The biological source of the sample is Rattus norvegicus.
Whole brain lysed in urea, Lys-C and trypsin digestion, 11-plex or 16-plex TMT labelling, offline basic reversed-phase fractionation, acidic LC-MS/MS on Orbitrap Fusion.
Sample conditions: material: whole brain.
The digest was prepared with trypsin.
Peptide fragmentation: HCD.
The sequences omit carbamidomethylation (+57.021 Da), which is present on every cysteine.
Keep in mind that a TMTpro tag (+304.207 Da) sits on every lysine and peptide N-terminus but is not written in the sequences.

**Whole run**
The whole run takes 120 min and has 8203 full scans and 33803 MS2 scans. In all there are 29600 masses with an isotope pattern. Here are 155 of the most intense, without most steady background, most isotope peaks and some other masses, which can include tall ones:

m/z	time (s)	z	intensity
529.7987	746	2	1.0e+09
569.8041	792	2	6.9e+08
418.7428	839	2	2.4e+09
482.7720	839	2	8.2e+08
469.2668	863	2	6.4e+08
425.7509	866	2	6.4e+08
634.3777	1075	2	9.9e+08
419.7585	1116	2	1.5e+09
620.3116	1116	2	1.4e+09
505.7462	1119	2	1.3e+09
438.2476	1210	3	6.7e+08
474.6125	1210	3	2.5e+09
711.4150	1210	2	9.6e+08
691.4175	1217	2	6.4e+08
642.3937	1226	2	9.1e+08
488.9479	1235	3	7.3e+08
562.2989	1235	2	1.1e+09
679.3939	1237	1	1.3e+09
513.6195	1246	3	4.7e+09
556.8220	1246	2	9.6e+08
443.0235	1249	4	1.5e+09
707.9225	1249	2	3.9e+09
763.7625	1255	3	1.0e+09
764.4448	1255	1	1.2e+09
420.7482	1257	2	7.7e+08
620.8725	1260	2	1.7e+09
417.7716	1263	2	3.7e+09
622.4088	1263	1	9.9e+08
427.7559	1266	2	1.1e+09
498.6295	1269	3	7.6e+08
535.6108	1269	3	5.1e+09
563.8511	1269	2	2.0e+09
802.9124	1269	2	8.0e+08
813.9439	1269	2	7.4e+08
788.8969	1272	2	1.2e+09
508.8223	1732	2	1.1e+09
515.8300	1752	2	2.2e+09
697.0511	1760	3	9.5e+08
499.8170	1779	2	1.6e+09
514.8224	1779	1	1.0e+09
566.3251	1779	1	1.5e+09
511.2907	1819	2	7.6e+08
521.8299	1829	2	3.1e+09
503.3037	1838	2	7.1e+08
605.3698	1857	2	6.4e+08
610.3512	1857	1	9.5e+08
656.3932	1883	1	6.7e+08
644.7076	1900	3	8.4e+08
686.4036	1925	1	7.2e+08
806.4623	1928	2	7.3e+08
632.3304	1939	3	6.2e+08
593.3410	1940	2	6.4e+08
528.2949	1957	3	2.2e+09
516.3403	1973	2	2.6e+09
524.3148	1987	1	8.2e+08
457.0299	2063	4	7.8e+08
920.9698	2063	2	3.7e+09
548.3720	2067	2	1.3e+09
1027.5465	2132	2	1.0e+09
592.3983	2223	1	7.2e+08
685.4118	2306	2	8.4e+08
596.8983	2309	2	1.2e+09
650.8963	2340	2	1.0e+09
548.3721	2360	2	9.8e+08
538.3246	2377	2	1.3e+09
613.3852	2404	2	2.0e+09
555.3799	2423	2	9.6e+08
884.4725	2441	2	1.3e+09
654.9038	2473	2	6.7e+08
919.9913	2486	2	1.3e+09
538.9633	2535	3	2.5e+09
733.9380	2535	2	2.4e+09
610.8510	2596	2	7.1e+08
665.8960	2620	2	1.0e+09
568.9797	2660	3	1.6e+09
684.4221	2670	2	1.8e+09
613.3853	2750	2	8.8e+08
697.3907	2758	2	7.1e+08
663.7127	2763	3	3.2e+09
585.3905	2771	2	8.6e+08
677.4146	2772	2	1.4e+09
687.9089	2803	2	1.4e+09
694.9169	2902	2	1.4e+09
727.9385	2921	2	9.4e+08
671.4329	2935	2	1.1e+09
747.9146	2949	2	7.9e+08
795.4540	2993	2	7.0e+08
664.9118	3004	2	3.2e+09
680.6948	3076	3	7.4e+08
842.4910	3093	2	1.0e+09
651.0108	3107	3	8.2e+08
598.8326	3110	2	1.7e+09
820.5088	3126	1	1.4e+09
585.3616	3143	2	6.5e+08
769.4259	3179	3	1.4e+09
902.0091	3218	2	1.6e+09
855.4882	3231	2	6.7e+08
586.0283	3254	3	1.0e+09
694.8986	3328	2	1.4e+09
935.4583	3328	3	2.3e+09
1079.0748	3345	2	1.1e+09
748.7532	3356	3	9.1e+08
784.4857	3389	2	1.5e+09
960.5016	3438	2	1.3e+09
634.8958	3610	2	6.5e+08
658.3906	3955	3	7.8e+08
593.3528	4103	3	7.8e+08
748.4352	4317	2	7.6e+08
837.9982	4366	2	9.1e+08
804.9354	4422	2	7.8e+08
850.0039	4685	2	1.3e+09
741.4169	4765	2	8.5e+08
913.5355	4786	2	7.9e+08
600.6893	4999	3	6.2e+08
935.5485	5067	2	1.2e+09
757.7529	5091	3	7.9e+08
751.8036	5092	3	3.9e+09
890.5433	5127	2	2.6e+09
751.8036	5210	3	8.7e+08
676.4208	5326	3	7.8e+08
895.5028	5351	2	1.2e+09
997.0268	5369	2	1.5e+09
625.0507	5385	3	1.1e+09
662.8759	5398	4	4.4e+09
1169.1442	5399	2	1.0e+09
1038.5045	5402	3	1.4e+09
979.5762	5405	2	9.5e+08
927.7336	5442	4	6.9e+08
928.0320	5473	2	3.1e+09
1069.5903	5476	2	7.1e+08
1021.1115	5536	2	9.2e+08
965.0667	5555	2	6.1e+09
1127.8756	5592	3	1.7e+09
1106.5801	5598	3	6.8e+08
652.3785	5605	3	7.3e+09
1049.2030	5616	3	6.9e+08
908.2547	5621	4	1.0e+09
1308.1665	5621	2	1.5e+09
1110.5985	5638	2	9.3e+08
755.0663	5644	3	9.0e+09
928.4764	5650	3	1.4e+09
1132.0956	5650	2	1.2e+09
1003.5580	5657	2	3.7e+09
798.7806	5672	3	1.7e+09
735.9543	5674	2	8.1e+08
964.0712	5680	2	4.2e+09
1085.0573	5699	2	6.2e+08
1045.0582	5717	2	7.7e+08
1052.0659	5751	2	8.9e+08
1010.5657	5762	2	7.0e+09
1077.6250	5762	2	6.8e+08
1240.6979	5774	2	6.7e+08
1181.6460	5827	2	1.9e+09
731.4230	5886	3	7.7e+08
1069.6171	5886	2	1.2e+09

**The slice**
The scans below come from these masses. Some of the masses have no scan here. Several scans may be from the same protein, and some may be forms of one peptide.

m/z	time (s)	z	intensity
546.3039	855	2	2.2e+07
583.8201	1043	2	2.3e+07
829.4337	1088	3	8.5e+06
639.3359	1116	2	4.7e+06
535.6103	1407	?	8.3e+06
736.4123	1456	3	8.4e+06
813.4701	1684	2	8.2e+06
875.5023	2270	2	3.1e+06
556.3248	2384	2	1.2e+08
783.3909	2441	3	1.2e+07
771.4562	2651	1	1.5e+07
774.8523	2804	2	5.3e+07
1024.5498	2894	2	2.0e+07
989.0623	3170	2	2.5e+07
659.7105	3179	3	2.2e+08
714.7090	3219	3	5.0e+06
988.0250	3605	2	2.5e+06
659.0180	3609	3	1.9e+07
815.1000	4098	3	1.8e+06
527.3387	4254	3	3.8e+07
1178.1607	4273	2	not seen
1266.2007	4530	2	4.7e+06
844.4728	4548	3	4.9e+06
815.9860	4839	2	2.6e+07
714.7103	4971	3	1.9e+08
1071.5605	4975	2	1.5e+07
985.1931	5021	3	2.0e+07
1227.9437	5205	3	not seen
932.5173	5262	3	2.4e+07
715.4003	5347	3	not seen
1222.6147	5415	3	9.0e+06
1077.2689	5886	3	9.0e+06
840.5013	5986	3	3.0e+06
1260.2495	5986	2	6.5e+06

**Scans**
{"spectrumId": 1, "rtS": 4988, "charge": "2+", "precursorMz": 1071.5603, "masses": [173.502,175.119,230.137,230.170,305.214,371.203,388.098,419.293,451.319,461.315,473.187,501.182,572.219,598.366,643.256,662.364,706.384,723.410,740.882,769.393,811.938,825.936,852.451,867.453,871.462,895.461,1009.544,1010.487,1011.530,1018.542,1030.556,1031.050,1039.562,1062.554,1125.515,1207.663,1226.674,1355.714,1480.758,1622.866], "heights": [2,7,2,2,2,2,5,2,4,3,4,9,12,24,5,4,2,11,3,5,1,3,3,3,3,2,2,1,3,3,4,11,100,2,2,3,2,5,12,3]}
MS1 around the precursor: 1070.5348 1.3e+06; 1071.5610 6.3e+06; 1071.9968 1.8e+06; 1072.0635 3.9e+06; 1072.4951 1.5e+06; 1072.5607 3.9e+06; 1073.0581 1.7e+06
Assigned peaks: 175.12 = y1, 305.21 = intact tag, 461.32 = b1, 598.37 = y6-64, 662.36 = y6, 706.38 = b3-17, 723.41 = b3, 740.88 = b10(2+), 769.39 = b11(2+), 825.94 = b12(2+), 852.45 = b4, 871.46 = y9-64, 1039.56 = precursor-64(2+), 1062.55 = precursor-18(2+), 1207.66 = b7, 1226.67 = y12-64, 1355.71 = y13-64, 1480.76 = b10
Best match: RFDEILEASDGIM[Oxidation]VAR
Probability: 99%

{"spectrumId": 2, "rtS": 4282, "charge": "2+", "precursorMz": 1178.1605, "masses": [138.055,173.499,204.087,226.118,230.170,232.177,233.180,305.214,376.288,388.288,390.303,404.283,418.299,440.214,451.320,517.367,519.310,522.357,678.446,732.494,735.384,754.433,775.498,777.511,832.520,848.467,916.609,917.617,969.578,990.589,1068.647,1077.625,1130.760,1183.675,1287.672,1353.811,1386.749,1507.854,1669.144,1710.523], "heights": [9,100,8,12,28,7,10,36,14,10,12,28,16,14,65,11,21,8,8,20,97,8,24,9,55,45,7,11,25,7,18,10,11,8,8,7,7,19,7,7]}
Assigned peaks: 226.12 = int. PQ, 305.21 = intact tag, 376.29 = a1, 404.28 = b1, 440.21 = int. PQVD, 451.32 = y1, 519.31 = b2, 678.45 = y3, 735.38 = b4, 754.43 = y11(2+), 775.50 = y4, 832.52 = y5, 848.47 = b5, 969.58 = y6, 1068.65 = y7, 1183.68 = y8, 1287.67 = b9, 1386.75 = b10, 1507.85 = y11
Best match: VDTDIPQVDVHGPNLK
Probability: 99%

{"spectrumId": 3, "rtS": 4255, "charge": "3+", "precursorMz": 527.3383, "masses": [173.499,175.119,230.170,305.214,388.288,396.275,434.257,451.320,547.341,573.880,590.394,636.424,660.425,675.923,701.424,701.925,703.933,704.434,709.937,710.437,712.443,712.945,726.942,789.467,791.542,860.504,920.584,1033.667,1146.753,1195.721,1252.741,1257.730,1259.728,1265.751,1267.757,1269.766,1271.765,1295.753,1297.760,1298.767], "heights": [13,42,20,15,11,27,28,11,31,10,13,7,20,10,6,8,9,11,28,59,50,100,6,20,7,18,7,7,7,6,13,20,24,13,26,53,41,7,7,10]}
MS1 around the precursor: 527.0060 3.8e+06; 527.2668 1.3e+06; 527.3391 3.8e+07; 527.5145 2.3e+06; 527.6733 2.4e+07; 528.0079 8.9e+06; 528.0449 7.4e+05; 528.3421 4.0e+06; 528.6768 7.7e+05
Assigned peaks: 396.28 = y4(2+), 434.26 = b1, 451.32 = y1, 547.34 = b2, 573.88 = y7(2+), 660.43 = b3, 789.47 = b4, 791.54 = y4, 920.58 = y5, 1033.67 = y6, 1146.75 = y7
Best match: ELLEVIQK
Probability: 60%
Close rivals: EILQDLIK (20%)
Different peptides fit this precursor.

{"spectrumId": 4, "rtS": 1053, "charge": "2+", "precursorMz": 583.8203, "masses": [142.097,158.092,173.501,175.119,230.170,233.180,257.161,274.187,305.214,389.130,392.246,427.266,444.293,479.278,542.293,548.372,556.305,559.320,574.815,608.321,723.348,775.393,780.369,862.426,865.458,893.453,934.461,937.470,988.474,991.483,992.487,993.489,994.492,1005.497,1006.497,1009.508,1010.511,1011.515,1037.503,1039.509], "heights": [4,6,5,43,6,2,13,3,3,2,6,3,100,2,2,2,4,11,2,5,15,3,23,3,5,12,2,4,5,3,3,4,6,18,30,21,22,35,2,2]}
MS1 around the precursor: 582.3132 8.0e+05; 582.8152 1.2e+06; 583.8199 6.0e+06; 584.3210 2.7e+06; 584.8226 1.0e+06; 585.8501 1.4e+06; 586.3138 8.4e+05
Assigned peaks: 158.09 = y1-17, 175.12 = y1, 257.16 = y2-17, 274.19 = y2, 305.21 = intact tag, 389.13 = int. SEDG, 392.25 = b1, 427.27 = y4-17, 444.29 = y4, 479.28 = b2, 542.29 = y5-17, 559.32 = y5, 574.82 = precursor-18(2+), 608.32 = b3, 723.35 = b4, 775.39 = y7, 780.37 = b5, 865.46 = a6, 893.45 = b6
Best match: SSEDGIVR
Probability: 99%

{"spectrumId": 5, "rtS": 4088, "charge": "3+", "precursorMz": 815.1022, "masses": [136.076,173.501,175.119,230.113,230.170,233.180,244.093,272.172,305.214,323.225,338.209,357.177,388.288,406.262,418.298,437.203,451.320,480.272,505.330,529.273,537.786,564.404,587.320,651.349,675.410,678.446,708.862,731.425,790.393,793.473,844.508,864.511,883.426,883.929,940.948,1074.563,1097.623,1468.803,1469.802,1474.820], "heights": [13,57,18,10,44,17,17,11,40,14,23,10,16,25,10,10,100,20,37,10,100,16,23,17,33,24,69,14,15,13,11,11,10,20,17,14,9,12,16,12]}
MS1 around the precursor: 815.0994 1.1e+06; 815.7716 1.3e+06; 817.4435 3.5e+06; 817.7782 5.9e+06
Assigned peaks: 136.08 = imm Y, 244.09 = int. QD, 305.21 = intact tag, 338.21 = b3(2+), 451.32 = y1, 480.27 = b5(2+), 529.27 = b6-17(2+), 537.79 = b6(2+), 564.40 = y2, 587.32 = b7(2+), 651.35 = b8(2+), 675.41 = b3, 678.45 = y3, 708.86 = b9(2+), 790.39 = b10(2+), 793.47 = y4, 864.51 = y5, 883.43 = b12(2+), 883.93 = b12(2+)+i, 1074.56 = b6
Best match: RVDFHDVQDYADNIK
Probability: 99%

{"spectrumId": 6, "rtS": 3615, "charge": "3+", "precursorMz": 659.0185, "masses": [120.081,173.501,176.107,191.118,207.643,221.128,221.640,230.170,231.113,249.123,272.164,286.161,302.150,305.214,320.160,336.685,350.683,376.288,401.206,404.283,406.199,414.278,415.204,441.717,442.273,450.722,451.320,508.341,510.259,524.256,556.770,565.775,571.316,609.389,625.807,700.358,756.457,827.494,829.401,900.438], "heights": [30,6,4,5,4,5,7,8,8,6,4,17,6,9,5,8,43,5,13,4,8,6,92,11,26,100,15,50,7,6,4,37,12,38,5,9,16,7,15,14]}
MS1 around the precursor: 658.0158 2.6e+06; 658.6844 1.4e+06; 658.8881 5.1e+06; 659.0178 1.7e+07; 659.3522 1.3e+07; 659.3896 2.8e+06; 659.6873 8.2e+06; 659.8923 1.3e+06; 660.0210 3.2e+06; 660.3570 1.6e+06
Assigned peaks: 120.08 = imm F, 221.13 = int. FT-28, 221.64 = b1(2+), 231.11 = int. FT-18, 249.12 = int. FT, 286.16 = b2(2+), 302.15 = int. AFT-18, 305.21 = intact tag, 320.16 = int. AFT, 350.68 = b3(2+), 406.20 = b4-18(2+), 414.28 = a1, 415.20 = b4(2+), 441.72 = b5-18(2+), 442.27 = b1, 450.72 = b5(2+), 451.32 = y1, 508.34 = y2, 524.26 = b6(2+), 565.78 = b7-18(2+), 571.32 = b2, 609.39 = y3, 700.36 = b3, 756.46 = y4, 827.49 = y5, 829.40 = b4, 900.44 = b5
Best match: HEEEAFTAFTGK
Probability: 99%

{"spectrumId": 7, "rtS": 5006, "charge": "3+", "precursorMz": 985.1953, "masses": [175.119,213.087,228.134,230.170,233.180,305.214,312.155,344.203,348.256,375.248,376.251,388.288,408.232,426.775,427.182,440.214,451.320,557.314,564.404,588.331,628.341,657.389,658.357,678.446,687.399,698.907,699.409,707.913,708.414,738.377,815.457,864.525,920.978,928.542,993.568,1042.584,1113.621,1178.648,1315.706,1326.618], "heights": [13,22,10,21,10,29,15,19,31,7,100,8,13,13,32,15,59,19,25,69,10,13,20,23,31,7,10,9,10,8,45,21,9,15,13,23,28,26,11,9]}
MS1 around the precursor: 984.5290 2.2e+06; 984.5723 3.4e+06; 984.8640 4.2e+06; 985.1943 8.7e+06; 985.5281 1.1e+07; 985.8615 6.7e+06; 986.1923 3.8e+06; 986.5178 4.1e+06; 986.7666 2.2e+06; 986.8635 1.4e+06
Assigned peaks: 213.09 = int. PD, 228.13 = int. VQ, 305.21 = intact tag, 312.16 = int. PDV, 348.26 = a1, 376.25 = b1, 427.18 = int. PDVD, 440.21 = int. PDVQ, 451.32 = y1, 564.40 = y2, 588.33 = b3, 658.36 = y8(2+), 678.45 = y3, 687.40 = b4, 815.46 = b5, 864.53 = y4, 920.98 = y13(2+), 928.54 = b6, 993.57 = y5, 1042.58 = b7, 1113.62 = b8, 1178.65 = y7, 1315.71 = y8
Best match: APDVQLNAPDVDVHGQEWNLK
Probability: 99%

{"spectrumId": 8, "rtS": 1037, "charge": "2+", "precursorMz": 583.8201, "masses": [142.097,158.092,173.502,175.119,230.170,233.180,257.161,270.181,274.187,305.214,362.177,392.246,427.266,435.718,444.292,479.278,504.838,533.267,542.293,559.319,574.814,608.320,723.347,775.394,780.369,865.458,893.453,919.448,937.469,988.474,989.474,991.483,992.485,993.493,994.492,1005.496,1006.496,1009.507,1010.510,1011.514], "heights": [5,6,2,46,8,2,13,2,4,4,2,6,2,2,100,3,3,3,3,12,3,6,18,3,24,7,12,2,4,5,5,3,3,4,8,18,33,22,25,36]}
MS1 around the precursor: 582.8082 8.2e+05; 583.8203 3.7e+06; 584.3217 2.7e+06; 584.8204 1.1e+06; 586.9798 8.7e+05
Same precursor as scan 4 and at about the same time. Recurring here: that scan's b4, b5, b6, y1, y2, y4, y5 and y7.
Assigned peaks: 158.09 = y1-17, 175.12 = y1, 257.16 = y2-17, 270.18 = int. GIV, 274.19 = y2, 305.21 = intact tag, 392.25 = b1, 427.27 = y4-17, 444.29 = y4, 479.28 = b2, 542.29 = y5-17, 559.32 = y5, 574.81 = precursor-18(2+), 608.32 = b3, 723.35 = b4, 775.39 = y7, 780.37 = b5, 865.46 = a6, 893.45 = b6
Best match: SSEDGIVR
Probability: 99%

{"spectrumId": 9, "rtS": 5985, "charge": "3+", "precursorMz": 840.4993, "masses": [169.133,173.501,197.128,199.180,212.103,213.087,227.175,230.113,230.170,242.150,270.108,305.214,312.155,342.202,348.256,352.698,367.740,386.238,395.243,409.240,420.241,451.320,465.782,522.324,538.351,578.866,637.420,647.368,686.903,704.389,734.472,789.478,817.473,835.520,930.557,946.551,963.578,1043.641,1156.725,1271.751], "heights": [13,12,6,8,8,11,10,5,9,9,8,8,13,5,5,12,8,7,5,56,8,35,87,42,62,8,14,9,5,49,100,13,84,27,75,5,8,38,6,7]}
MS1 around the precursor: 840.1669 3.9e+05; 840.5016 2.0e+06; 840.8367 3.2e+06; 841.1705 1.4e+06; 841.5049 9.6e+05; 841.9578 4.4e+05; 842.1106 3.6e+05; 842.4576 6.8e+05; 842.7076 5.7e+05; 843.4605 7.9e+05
Assigned peaks: 169.13 = int. PV-28, 197.13 = int. PV, 199.18 = int. IL-28, 212.10 = int. QT-18, 227.18 = int. IL, 230.11 = int. QT, 242.15 = int. LQ, 305.21 = intact tag, 342.20 = int. LLD, 367.74 = y4(2+), 420.24 = b1, 451.32 = y1, 538.35 = y2, 637.42 = y3, 647.37 = b3, 704.39 = b4, 734.47 = y4, 789.48 = a5, 817.47 = b5, 835.52 = y5, 930.56 = b6, 946.55 = y6-17, 963.58 = y6, 1043.64 = b7, 1156.73 = b8, 1271.75 = b9
Best match: DLNGILLLDTALQTPVSK
Probability: 99%

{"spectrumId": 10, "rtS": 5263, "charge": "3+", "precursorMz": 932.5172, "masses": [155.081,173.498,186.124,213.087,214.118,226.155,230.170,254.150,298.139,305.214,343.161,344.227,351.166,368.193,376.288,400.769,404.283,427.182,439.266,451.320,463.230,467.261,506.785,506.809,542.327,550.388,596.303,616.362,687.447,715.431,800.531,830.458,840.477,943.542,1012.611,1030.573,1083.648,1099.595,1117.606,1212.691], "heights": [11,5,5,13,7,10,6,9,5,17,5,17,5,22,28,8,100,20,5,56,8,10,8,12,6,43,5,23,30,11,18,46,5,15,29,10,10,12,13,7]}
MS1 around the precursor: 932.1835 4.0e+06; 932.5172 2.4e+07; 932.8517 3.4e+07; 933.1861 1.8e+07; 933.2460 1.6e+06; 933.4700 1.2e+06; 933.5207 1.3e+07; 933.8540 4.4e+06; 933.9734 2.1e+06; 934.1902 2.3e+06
Assigned peaks: 155.08 = int. PG, 186.12 = int. VN-28, 213.09 = int. PD, 214.12 = int. VN, 254.15 = int. PGV, 298.14 = int. EAP, 305.21 = intact tag, 343.16 = int. NVE, 344.23 = y3(2+), 368.19 = int. PGVN, 376.29 = a1, 400.77 = y4(2+), 404.28 = b1, 427.18 = int. PDVD, 451.32 = y1, 463.23 = int. PDIH, 467.26 = int. PGVNV, 506.81 = y6(2+), 542.33 = y7(2+), 550.39 = y2, 596.30 = int. PGVNVE, 616.36 = b3, 687.45 = y3, 715.43 = b4, 800.53 = y4, 830.46 = b5, 943.54 = b6, 1012.61 = y6, 1030.57 = b7, 1083.65 = y7, 1099.60 = b8-18, 1117.61 = b8, 1212.69 = y8
Best match: VPDVDISSPGVNVEAPDIHVK
Probability: 99%

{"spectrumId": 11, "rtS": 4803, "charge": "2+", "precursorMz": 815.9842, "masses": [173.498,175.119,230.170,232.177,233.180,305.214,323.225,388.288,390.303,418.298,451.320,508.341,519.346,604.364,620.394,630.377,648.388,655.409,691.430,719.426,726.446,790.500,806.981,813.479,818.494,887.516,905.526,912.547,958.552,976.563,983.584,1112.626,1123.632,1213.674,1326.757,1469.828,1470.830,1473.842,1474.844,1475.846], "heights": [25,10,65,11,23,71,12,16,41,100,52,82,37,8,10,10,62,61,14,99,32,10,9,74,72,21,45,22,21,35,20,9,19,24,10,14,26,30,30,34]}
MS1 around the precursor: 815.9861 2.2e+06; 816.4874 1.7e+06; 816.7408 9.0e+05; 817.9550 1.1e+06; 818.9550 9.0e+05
Assigned peaks: 305.21 = intact tag, 390.30 = a1, 418.30 = b1, 451.32 = y1, 508.34 = y2, 519.35 = b2, 620.39 = a3, 630.38 = b3-18, 648.39 = b3, 655.41 = y3, 691.43 = a4, 719.43 = b4, 726.45 = y4, 790.50 = a5, 806.98 = precursor-18(2+), 813.48 = y5, 818.49 = b5, 887.52 = b6-18, 905.53 = b6, 912.55 = y6, 958.55 = b7-18, 976.56 = b7, 983.58 = y7, 1112.63 = y8, 1123.63 = b8, 1213.67 = y9
Best match: LTEAVSAFGK
Probability: 99%

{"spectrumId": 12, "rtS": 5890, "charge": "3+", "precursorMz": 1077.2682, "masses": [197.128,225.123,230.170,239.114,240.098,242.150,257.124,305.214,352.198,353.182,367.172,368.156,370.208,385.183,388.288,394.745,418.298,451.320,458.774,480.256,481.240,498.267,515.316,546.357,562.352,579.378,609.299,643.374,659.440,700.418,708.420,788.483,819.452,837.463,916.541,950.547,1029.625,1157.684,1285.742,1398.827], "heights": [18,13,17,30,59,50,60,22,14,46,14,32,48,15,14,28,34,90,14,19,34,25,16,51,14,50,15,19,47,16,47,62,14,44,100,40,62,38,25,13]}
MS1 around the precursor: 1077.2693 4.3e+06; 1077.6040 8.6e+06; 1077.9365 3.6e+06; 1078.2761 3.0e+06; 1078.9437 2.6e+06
Assigned peaks: 242.15 = int. QL, 257.12 = int. QQ, 305.21 = intact tag, 370.21 = int. QIQ, 385.18 = int. QQQ, 418.30 = b1, 451.32 = y1, 498.27 = int. QIQQ, 546.36 = b2, 562.35 = y2-17, 579.38 = y2, 659.44 = b3, 708.42 = y3, 788.48 = b4, 819.45 = y4-18, 837.46 = y4, 916.54 = b5, 950.55 = y5, 1029.63 = b6, 1157.68 = b7, 1285.74 = b8, 1398.83 = b9
Best match: LQLEQIQQLQQQLQQQLEEQK
Probability: 99%

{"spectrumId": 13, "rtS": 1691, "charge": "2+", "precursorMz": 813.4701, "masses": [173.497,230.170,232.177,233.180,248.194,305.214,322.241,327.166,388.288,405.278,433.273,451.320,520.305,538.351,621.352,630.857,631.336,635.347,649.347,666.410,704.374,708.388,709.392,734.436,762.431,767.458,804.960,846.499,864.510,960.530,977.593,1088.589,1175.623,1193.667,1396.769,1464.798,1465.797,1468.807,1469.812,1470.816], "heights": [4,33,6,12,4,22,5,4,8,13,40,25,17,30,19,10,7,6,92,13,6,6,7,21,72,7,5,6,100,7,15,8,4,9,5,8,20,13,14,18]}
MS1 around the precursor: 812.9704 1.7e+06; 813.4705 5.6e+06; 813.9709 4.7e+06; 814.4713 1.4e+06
Assigned peaks: 305.21 = intact tag, 327.17 = int. PTQ, 405.28 = a1, 433.27 = b1, 451.32 = y1, 520.31 = b2, 538.35 = y2, 621.35 = a3, 631.34 = b3-18, 649.35 = b3, 666.41 = y3, 734.44 = a4, 762.43 = b4, 767.46 = y4, 804.96 = precursor-17(2+), 846.50 = y5-18, 864.51 = y5, 960.53 = b6, 977.59 = y6, 1088.59 = b7, 1175.62 = b8, 1193.67 = y8
Best match: QSELPTQSK
Probability: 99%

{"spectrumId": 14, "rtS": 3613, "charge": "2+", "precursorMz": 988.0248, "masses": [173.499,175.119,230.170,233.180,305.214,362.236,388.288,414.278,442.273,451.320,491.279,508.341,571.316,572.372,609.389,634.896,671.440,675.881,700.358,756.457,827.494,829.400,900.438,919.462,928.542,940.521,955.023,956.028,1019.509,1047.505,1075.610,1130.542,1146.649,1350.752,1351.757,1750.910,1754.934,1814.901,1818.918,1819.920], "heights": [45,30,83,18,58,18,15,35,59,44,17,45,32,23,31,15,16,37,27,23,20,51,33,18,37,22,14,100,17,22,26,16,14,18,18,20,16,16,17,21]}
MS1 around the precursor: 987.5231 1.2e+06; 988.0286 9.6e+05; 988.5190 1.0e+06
The same neutral mass as scan 6, at another charge and at about the same time. Recurring here: scan 6's b3, b4, b5, y1, y2, y3, y4 and y5.
Assigned peaks: 305.21 = intact tag, 414.28 = a1, 442.27 = b1, 451.32 = y1, 508.34 = y2, 571.32 = b2, 609.39 = y3, 700.36 = b3, 756.46 = y4, 827.49 = y5, 829.40 = b4, 900.44 = b5, 928.54 = y6, 1019.51 = a6, 1047.51 = b6, 1075.61 = y7, 1130.54 = b7-18, 1146.65 = y8
Best match: HEEEAFTAFTGK
Probability: 99%

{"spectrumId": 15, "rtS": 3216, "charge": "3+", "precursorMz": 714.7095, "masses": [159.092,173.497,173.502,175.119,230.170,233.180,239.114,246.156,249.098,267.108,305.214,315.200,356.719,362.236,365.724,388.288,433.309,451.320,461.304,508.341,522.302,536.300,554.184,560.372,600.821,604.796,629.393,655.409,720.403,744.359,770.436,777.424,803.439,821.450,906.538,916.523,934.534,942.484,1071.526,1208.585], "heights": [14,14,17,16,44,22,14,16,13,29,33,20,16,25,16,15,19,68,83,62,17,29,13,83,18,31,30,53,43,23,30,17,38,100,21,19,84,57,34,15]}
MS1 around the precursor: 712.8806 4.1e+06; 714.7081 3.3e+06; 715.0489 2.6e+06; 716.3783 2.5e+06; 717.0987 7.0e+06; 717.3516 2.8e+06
Assigned peaks: 239.11 = int. HE-28, 249.10 = int. HE-18, 267.11 = int. HE, 305.21 = intact tag, 362.24 = b1, 433.31 = a2, 451.32 = y1, 461.30 = b2, 508.34 = y2, 536.30 = b7(2+), 560.37 = b3, 600.82 = b8(2+), 604.80 = y8(2+), 655.41 = y3, 720.40 = b4, 744.36 = b11(2+), 770.44 = y4, 803.44 = b5-18, 821.45 = b5, 906.54 = a6, 916.52 = b6-18, 934.53 = b6, 942.48 = y6, 1071.53 = y7, 1208.59 = y8
Best match: GVVCTLHEGDDFGK
Probability: 99%

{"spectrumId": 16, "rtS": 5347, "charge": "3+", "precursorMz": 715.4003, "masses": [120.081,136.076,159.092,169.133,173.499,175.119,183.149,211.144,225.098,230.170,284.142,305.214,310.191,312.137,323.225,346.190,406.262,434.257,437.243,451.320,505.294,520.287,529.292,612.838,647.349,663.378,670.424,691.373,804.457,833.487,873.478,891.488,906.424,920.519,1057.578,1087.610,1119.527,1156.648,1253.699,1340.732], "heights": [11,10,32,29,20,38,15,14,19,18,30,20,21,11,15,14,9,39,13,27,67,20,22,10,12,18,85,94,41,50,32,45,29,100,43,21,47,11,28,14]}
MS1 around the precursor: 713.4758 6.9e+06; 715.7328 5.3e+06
Assigned peaks: 136.08 = imm Y, 159.09 = imm W, 175.12 = y1, 183.15 = int. PL-28, 211.14 = int. PL, 225.10 = int. HS, 305.21 = intact tag, 406.26 = a1, 434.26 = b1, 505.29 = b2, 520.29 = y9-18(2+), 529.29 = y9(2+), 612.84 = b8(2+), 647.35 = b9-18(2+), 663.38 = a3, 670.42 = y6, 691.37 = b3, 804.46 = b4, 833.49 = y7, 873.48 = b5-18, 891.49 = b5, 920.52 = y8, 1057.58 = y9, 1087.61 = b7, 1156.65 = y10, 1253.70 = y11, 1340.73 = y12
Best match: EAWLSPVHSYPLLATR
Probability: 99%

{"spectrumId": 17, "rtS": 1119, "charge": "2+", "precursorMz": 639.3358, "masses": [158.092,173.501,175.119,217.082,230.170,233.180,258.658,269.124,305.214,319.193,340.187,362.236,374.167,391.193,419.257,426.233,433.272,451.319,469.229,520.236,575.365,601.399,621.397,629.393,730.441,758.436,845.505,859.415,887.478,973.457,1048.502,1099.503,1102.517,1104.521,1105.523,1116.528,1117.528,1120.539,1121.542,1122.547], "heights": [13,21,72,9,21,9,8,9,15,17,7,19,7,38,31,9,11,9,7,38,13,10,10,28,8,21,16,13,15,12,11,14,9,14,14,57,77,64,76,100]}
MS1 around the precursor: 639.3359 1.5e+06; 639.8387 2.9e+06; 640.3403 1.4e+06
Assigned peaks: 158.09 = y1-17, 175.12 = y1, 305.21 = intact tag, 340.19 = int. PLE, 362.24 = b1, 374.17 = y3-17, 391.19 = y3, 419.26 = b2, 469.23 = int. PLEE, 520.24 = y4, 601.40 = a4, 629.39 = b4, 730.44 = a5, 758.44 = b5, 859.42 = y7, 887.48 = b6
Best match: GGPLEESER
Probability: 99%

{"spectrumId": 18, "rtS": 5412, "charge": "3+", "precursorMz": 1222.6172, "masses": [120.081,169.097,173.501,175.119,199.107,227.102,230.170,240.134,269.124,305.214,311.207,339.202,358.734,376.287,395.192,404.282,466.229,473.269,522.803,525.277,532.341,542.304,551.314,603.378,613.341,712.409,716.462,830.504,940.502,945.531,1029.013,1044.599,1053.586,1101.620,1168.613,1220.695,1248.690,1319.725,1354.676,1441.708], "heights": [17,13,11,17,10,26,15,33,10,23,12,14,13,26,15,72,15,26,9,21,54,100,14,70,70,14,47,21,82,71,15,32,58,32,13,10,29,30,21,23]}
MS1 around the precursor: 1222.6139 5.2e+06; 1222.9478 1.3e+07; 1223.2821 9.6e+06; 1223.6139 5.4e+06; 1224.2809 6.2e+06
Assigned peaks: 120.08 = imm F, 169.10 = int. AP, 175.12 = y1, 199.11 = int. PE-28, 227.10 = int. PE, 240.13 = int. PAA, 269.12 = int. PGN, 305.21 = intact tag, 339.20 = int. PAAV, 376.29 = a1, 395.19 = int. APEP, 404.28 = b1, 466.23 = int. PEPAA, 525.28 = y5-17, 532.34 = b2, 542.30 = y5, 603.38 = b3, 613.34 = y6, 712.41 = y7, 716.46 = b4, 830.50 = b5, 940.50 = y9, 945.53 = b6, 1044.60 = b7, 1053.59 = y10, 1101.62 = b8, 1168.61 = y11, 1220.70 = a9, 1248.69 = b9, 1319.73 = b10, 1354.68 = y13, 1441.71 = y14
Best match: VQALNDVGFAPEPAAVM[Oxidation]GHSGEDLPMVAPGNVR
Probability: 99%

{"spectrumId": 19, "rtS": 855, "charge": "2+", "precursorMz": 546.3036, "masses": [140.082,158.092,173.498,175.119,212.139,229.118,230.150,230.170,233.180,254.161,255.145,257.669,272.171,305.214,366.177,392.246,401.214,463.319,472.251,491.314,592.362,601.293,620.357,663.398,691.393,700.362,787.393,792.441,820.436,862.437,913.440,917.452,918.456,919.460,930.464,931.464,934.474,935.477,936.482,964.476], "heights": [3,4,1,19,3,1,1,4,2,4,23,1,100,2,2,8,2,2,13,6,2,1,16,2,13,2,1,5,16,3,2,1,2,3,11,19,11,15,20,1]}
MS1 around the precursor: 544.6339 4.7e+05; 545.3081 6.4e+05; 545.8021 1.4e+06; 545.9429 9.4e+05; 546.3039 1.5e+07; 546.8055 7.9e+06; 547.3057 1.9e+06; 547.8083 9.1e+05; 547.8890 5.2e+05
Assigned peaks: 158.09 = y1-17, 175.12 = y1, 229.12 = int. VE, 254.16 = y2-18, 255.15 = y2-17, 272.17 = y2, 305.21 = intact tag, 392.25 = b1, 401.21 = y3, 463.32 = a2, 472.25 = y4, 491.31 = b2, 592.36 = a3, 601.29 = y5, 620.36 = b3, 663.40 = a4, 691.39 = b4, 700.36 = y6, 792.44 = a5, 820.44 = b5
Best match: SVEAEPR
Probability: 99%

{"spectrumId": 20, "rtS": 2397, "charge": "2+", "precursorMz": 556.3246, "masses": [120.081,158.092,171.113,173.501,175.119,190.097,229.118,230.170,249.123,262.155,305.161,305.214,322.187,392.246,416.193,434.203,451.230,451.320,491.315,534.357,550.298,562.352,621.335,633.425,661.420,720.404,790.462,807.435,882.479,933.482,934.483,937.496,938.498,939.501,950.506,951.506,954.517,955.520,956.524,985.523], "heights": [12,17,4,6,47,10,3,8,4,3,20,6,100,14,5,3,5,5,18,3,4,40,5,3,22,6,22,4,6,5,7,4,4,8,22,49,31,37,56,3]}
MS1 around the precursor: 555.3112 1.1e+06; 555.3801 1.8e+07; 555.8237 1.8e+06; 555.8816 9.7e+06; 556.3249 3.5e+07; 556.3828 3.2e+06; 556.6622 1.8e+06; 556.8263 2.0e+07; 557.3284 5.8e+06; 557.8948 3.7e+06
Assigned peaks: 120.08 = imm F, 158.09 = y1-17, 171.11 = int. VA, 175.12 = y1, 229.12 = int. VE, 305.16 = y2-17, 305.21 = intact tag, 322.19 = y2, 392.25 = b1, 434.20 = y3-17, 451.23 = y3, 491.32 = b2, 534.36 = a3, 550.30 = y4, 562.35 = b3, 621.34 = y5, 633.43 = a4, 661.42 = b4, 720.40 = y6, 790.46 = b5
Best match: SVAVEFR
Probability: 99%

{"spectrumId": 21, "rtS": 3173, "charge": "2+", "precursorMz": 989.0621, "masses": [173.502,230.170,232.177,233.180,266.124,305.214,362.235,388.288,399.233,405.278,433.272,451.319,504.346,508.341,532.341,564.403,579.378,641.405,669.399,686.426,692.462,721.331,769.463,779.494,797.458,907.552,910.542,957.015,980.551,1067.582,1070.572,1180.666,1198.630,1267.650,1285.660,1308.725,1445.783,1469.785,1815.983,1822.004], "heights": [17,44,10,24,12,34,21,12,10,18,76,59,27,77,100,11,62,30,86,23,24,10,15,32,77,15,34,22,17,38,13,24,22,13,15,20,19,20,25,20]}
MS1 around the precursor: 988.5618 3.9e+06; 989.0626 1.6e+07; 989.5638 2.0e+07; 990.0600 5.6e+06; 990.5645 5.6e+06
Assigned peaks: 266.12 = int. HQ, 305.21 = intact tag, 362.24 = b1, 405.28 = a2, 433.27 = b2, 451.32 = y1, 504.35 = a3, 508.34 = y2, 532.34 = b3, 579.38 = y3, 641.41 = a4, 669.40 = b4, 692.46 = y4, 769.46 = a5, 779.49 = y5, 797.46 = b5, 907.55 = y6, 910.54 = b6, 980.55 = precursor-17(2+), 1067.58 = y7, 1070.57 = b7, 1180.67 = y8, 1198.63 = b8, 1267.65 = b9-18, 1285.66 = b9, 1308.73 = y9, 1445.78 = y10, 1469.79 = b11
Best match: GAVHQLCQSLAGK
Probability: 99%

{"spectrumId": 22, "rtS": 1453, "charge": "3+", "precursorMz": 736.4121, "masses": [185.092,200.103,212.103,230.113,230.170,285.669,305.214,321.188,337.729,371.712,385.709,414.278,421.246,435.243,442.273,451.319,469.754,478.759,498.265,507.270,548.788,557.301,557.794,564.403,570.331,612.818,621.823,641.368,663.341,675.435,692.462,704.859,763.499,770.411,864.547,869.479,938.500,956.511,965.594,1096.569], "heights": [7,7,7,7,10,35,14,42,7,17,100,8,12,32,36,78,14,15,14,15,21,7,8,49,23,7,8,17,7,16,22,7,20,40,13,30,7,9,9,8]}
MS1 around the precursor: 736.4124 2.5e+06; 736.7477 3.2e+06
Assigned peaks: 200.10 = int. QA, 212.10 = int. TQ-18, 230.11 = int. TQ, 285.67 = b2(2+), 305.21 = intact tag, 321.19 = b3(2+), 385.71 = b4(2+), 414.28 = a1, 435.24 = b5(2+), 442.27 = b1, 451.32 = y1, 469.75 = b6-18(2+), 478.76 = b6(2+), 498.27 = b7-18(2+), 507.27 = b7(2+), 548.79 = b8-18(2+), 557.79 = b8(2+), 564.40 = y2, 570.33 = b2, 612.82 = b9-18(2+), 621.82 = b9(2+), 641.37 = b3, 663.34 = b10-18(2+), 675.44 = y3-17, 692.46 = y3, 763.50 = y4, 770.41 = b4, 864.55 = y5, 869.48 = b5, 938.50 = b6-18, 956.51 = b6, 965.59 = y6, 1096.57 = b8-18
Best match: HQAEVSGTQTTAQLK
Probability: 99%

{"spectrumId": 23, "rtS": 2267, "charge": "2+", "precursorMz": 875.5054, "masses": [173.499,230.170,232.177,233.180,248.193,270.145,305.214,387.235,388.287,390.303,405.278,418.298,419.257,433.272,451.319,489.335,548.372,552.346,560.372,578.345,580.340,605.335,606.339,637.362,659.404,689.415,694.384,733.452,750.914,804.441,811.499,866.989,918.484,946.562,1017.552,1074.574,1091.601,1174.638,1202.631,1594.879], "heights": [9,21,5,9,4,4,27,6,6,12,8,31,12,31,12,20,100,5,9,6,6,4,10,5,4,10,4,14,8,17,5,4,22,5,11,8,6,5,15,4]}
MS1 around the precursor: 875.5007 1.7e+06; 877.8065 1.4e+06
Assigned peaks: 305.21 = intact tag, 390.30 = a1, 418.30 = b1, 451.32 = y1, 489.34 = b2, 548.37 = y2, 560.37 = b3, 659.40 = y3-17, 689.42 = b4, 733.45 = y4, 804.44 = b5, 866.99 = precursor-17(2+), 918.48 = b6, 946.56 = y6, 1017.55 = b7, 1074.57 = b8, 1174.64 = a9, 1202.63 = b9
Best match: LAAEDNVGQPK
Probability: 99%

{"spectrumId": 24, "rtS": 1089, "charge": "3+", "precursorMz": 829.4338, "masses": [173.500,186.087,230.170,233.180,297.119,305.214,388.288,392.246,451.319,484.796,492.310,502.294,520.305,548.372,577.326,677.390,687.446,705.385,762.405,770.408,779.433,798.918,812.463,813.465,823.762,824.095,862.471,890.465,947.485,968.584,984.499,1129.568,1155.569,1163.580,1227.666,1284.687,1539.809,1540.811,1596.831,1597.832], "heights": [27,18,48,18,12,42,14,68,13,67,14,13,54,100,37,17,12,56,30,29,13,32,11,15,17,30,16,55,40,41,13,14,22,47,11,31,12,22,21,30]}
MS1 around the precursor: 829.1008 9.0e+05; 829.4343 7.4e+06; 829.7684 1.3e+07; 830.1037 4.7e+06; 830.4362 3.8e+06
Assigned peaks: 186.09 = int. QG, 305.21 = intact tag, 392.25 = b1, 451.32 = y1, 484.80 = y5(2+), 492.31 = a2, 502.29 = b2-18, 520.31 = b2, 548.37 = y2, 577.33 = b3, 677.39 = a4, 687.45 = y3-17, 705.39 = b4, 762.41 = b5, 770.41 = y12(2+), 798.92 = y13(2+), 823.76 = precursor-17(3+), 824.10 = precursor-17(3+)+i, 862.47 = a6, 890.47 = b6, 947.49 = b7, 968.58 = y5, 1227.67 = y8, 1284.69 = y9, 1539.81 = y12, 1540.81 = y12+i, 1596.83 = y13, 1597.83 = y13+i
Best match: SQGQGQGPGTGSGDTYRPK
Probability: 99%

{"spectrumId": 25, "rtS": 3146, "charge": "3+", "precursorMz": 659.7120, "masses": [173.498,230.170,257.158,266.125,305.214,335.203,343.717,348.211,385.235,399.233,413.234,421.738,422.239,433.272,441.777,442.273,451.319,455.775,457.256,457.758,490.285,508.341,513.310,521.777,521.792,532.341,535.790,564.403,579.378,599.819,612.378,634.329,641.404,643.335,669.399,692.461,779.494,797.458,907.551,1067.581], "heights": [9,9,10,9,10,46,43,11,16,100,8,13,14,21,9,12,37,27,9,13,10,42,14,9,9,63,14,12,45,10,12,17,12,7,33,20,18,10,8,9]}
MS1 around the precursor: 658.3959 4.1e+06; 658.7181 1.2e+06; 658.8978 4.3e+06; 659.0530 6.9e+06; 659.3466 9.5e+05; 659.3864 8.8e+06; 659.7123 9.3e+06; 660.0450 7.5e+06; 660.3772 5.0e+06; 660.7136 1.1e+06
The same neutral mass as scan 21, in a different charge state and at about the same time. Shared peaks include scan 21's b5, y1, y2, y3, y4, y5, y6 and y7.
Assigned peaks: 266.13 = int. HQ, 305.21 = intact tag, 335.20 = b4(2+), 399.23 = b5(2+), 433.27 = b2, 451.32 = y1, 455.78 = b6(2+), 508.34 = y2, 532.34 = b3, 535.79 = b7(2+), 579.38 = y3, 599.82 = b8(2+), 634.33 = b9-18(2+), 641.40 = a4, 643.34 = b9(2+), 669.40 = b4, 692.46 = y4, 779.49 = y5, 797.46 = b5, 907.55 = y6, 1067.58 = y7
Best match: GAVHQLCQSLAGK
Probability: 99%

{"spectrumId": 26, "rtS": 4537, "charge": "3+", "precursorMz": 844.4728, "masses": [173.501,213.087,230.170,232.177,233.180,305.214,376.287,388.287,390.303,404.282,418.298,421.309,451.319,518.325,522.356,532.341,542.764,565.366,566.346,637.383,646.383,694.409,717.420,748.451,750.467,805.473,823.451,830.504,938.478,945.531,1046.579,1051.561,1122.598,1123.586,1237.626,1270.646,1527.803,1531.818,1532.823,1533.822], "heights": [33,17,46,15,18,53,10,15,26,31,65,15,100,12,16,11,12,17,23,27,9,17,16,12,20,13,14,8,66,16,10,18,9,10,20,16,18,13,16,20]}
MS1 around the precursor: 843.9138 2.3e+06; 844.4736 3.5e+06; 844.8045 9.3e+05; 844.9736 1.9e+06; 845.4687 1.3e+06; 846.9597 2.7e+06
Assigned peaks: 305.21 = intact tag, 376.29 = a1, 404.28 = b1, 451.32 = y1, 522.36 = y2, 532.34 = b2, 717.42 = b4, 748.45 = y4, 805.47 = y5, 830.50 = b5, 945.53 = b6, 1046.58 = b7
Best match: VQANLDTPDINIQGPEAK
Probability: 98%

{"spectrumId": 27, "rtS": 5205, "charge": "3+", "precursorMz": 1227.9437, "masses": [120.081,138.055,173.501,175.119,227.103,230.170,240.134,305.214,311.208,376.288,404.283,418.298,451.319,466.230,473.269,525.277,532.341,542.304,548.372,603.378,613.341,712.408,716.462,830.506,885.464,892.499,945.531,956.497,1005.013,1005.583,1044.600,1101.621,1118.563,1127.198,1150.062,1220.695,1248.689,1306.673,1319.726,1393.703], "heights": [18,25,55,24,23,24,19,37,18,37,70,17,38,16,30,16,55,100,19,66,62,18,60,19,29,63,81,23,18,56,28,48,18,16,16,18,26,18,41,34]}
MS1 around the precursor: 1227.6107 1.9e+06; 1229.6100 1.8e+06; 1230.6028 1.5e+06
Against scan 18, the neutral mass is about 15.98 Da heavier. Recurring here: that scan's b7, b8, b9, b10, y1, y5, y6 and y7. Moved by the same mass: that scan's y9 to 956.50.
Assigned peaks: 120.08 = imm F, 175.12 = y1, 227.10 = int. PE, 240.13 = int. PAA, 305.21 = intact tag, 376.29 = a1, 404.28 = b1, 466.23 = int. PEPAA, 525.28 = y5-17, 532.34 = b2, 542.30 = y5, 603.38 = b3, 613.34 = y6, 712.41 = y7, 716.46 = b4, 830.51 = b5, 892.50 = y9-64, 945.53 = b6, 956.50 = y9, 1005.58 = y10-64, 1044.60 = b7, 1101.62 = b8, 1220.70 = a9, 1248.69 = b9, 1306.67 = y13-64, 1319.73 = b10, 1393.70 = y14-64
Best match: VQALNDVGFAPEPAAVM[Oxidation]GHSGEDLPM[Oxidation]VAPGNVR
Probability: 90%

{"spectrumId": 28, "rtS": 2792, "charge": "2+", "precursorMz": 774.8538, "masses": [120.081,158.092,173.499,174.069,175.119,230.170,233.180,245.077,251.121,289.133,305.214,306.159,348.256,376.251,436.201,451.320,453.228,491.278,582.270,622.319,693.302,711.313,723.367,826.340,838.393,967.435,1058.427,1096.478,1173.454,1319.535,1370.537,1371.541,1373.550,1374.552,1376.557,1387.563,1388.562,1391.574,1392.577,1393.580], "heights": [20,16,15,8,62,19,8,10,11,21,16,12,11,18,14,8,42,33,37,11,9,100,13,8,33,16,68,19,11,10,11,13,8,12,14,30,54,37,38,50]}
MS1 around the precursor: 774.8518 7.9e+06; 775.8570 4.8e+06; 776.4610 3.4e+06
Assigned peaks: 120.08 = imm F, 158.09 = y1-17, 175.12 = y1, 245.08 = int. DE, 289.13 = y2-17, 305.21 = intact tag, 306.16 = y2, 348.26 = a1, 376.25 = b1, 436.20 = y3-17, 453.23 = y3, 491.28 = b2, 582.27 = y4, 622.32 = b3, 693.30 = y5-18, 711.31 = y5, 723.37 = b4, 826.34 = y6, 838.39 = b5, 967.44 = b6, 1058.43 = y8, 1096.48 = b7, 1173.45 = y9
Best match: ADMTDEEFMR
Probability: 99%

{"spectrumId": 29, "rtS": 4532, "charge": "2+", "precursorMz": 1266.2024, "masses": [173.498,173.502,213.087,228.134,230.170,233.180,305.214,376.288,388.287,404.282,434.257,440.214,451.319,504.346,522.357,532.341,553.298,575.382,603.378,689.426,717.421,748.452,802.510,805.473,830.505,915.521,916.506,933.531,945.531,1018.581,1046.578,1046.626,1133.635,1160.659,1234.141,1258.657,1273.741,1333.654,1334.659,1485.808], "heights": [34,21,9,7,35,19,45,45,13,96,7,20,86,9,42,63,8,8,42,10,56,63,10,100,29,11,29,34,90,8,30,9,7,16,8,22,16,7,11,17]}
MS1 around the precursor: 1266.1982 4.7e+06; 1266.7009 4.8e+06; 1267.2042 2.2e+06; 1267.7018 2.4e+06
The same neutral mass as scan 26, at another charge and at about the same time. Recurring here: that scan's b4, b5, b6, b7, y1, y2, y4 and y5.
Assigned peaks: 213.09 = int. PD, 228.13 = int. NL, 305.21 = intact tag, 376.29 = a1, 404.28 = b1, 440.21 = int. PDIN, 451.32 = y1, 504.35 = a2, 522.36 = y2, 532.34 = b2, 553.30 = int. PDINI, 575.38 = a3, 603.38 = b3, 689.43 = a4, 717.42 = b4, 748.45 = y4, 802.51 = a5, 805.47 = y5, 830.51 = b5, 915.52 = y6-18, 916.51 = y6-17, 933.53 = y6, 945.53 = b6, 1018.58 = a7, 1046.58 = b7, 1160.66 = y8, 1258.66 = b9, 1273.74 = y9
Best match: VQANLDTPDINIQGPEAK
Probability: 99%

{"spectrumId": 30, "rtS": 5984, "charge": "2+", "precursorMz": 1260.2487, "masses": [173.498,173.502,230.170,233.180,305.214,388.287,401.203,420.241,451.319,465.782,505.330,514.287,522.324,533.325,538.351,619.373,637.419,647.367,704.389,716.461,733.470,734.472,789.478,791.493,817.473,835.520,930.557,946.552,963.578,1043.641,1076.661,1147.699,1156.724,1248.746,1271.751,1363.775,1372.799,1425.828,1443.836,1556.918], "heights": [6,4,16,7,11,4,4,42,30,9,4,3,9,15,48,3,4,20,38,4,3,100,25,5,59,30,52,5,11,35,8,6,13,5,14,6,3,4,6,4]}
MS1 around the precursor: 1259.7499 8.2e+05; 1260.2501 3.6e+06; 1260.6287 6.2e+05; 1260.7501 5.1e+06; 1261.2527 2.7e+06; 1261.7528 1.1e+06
The same neutral mass as scan 9, in a different charge state and at about the same time. Recurring here: that scan's b8, b9, y1, y2, y3, y4, y5 and y6.
Assigned peaks: 305.21 = intact tag, 401.20 = int. LDTA, 420.24 = b1, 451.32 = y1, 505.33 = a2, 533.33 = b2, 538.35 = y2, 619.37 = a3, 637.42 = y3, 647.37 = b3, 704.39 = b4, 716.46 = y4-18, 734.47 = y4, 789.48 = a5, 817.47 = b5, 835.52 = y5, 930.56 = b6, 946.55 = y6-17, 963.58 = y6, 1043.64 = b7, 1076.66 = y7, 1147.70 = y8, 1156.72 = b8, 1248.75 = y9, 1271.75 = b9, 1363.78 = y10, 1372.80 = b10, 1425.83 = b11-18, 1443.84 = b11, 1556.92 = b12
Best match: DLNGILLLDTALQTPVSK
Probability: 99%

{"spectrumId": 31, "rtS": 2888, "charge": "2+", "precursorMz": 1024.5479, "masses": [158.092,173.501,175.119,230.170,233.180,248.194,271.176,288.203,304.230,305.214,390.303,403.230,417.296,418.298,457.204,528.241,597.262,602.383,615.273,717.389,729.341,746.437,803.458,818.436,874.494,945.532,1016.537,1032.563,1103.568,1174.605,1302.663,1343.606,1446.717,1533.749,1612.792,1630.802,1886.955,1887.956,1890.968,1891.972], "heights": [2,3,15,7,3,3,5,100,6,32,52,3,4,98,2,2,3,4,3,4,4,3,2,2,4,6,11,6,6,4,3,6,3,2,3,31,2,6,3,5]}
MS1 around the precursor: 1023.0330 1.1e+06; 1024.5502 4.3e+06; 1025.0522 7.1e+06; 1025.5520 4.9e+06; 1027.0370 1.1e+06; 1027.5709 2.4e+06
Assigned peaks: 158.09 = y1-17, 175.12 = y1, 271.18 = y2-17, 288.20 = y2, 305.21 = intact tag, 390.30 = a1, 403.23 = y3, 418.30 = b1, 457.20 = int. PSGSGA, 602.38 = b3, 717.39 = y7, 746.44 = b5, 803.46 = b6, 818.44 = y8, 874.49 = b7, 945.53 = b8, 1016.54 = y10, 1032.56 = b9, 1103.57 = y11, 1174.61 = y12, 1302.66 = y14, 1446.72 = y16, 1533.75 = y17, 1612.79 = y18-18, 1630.80 = y18
Best match: LPSGSGAASPTTGSAVDIR
Probability: 99%

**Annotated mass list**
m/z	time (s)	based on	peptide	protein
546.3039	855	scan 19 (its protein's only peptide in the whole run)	SVEAEPR	Osbpl2 (rests on one peptide)
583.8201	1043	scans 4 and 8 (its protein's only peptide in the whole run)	SSEDGIVR	Pja2 (rests on one peptide)
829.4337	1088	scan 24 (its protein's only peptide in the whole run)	SQGQGQGPGTGSGDTYRPK	Mapk8ip1 (rests on one peptide)
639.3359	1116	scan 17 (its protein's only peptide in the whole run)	GGPLEESER	Ccdc9 (rests on one peptide)
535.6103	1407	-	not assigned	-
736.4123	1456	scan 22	HQAEVSGTQTTAQLK	Nrcam
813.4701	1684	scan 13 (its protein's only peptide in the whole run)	QSELPTQSK	Cnot11 (rests on one peptide)
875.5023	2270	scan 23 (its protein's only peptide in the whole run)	LAAEDNVGQPK	Chml (rests on one peptide)
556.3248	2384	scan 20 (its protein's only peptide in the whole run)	SVAVEFR	Pura (rests on one peptide)
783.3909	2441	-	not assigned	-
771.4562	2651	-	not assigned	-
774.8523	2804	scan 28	ADMTDEEFMR	Bsn
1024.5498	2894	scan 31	LPSGSGAASPTTGSAVDIR	Ahnak
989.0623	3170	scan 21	GAVHQLCQSLAGK	Qdpr
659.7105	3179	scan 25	GAVHQLCQSLAGK	Qdpr
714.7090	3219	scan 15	GVVCTLHEGDDFGK	Rapgef4
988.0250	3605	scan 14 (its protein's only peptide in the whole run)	HEEEAFTAFTGK	Mrps34 (rests on one peptide)
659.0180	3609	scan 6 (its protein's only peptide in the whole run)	HEEEAFTAFTGK	Mrps34 (rests on one peptide)
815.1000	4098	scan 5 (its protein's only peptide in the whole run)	RVDFHDVQDYADNIK	Rab24 (rests on one peptide)
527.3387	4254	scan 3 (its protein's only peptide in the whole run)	ELLEVIQK (uncertain)	Spag5, if the peptide is right (rests on one peptide)
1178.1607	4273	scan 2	VDTDIPQVDVHGPNLK	Ahnak
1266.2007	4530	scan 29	VQANLDTPDINIQGPEAK	Ahnak
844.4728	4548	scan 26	VQANLDTPDINIQGPEAK	Ahnak
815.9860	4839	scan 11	LTEAVSAFGK	Bsn
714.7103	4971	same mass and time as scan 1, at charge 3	RFDEILEASDGIM[Oxidation]VAR	Pkm
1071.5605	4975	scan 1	RFDEILEASDGIM[Oxidation]VAR	Pkm
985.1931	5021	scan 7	APDVQLNAPDVDVHGQEWNLK	Ahnak
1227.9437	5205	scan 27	VQALNDVGFAPEPAAVM[Oxidation]GHSGEDLPM[Oxidation]VAPGNVR	Nrcam
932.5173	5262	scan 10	VPDVDISSPGVNVEAPDIHVK	Ahnak
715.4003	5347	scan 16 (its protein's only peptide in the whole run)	EAWLSPVHSYPLLATR	Sntb1 (rests on one peptide)
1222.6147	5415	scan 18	VQALNDVGFAPEPAAVM[Oxidation]GHSGEDLPMVAPGNVR	Nrcam
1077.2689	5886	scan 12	LQLEQIQQLQQQLQQQLEEQK	Bsn
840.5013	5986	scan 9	DLNGILLLDTALQTPVSK	Birc6
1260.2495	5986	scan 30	DLNGILLLDTALQTPVSK	Birc6

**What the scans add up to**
- Scans 2, 7, 10, 26, 29 and 31: 5 peptides of AHNAK nucleoprotein (Ahnak, A0ABK0LFP9). These scans cover residues 244-262, 763-778, 2888-2908, 4921-4941 and 4966-4983 of its 5678 residues.
- Scans 11, 12 and 28: 3 peptides of Protein bassoon (Bsn, O88778). These scans cover residues 831-840, 2444-2464 and 3923-3932 of its 3938 residues.
- Scans 18, 22 and 27: 2 peptides of Neuronal cell adhesion molecule (Nrcam, P97686). These scans cover residues 696-710 and 821-853 of its 1214 residues.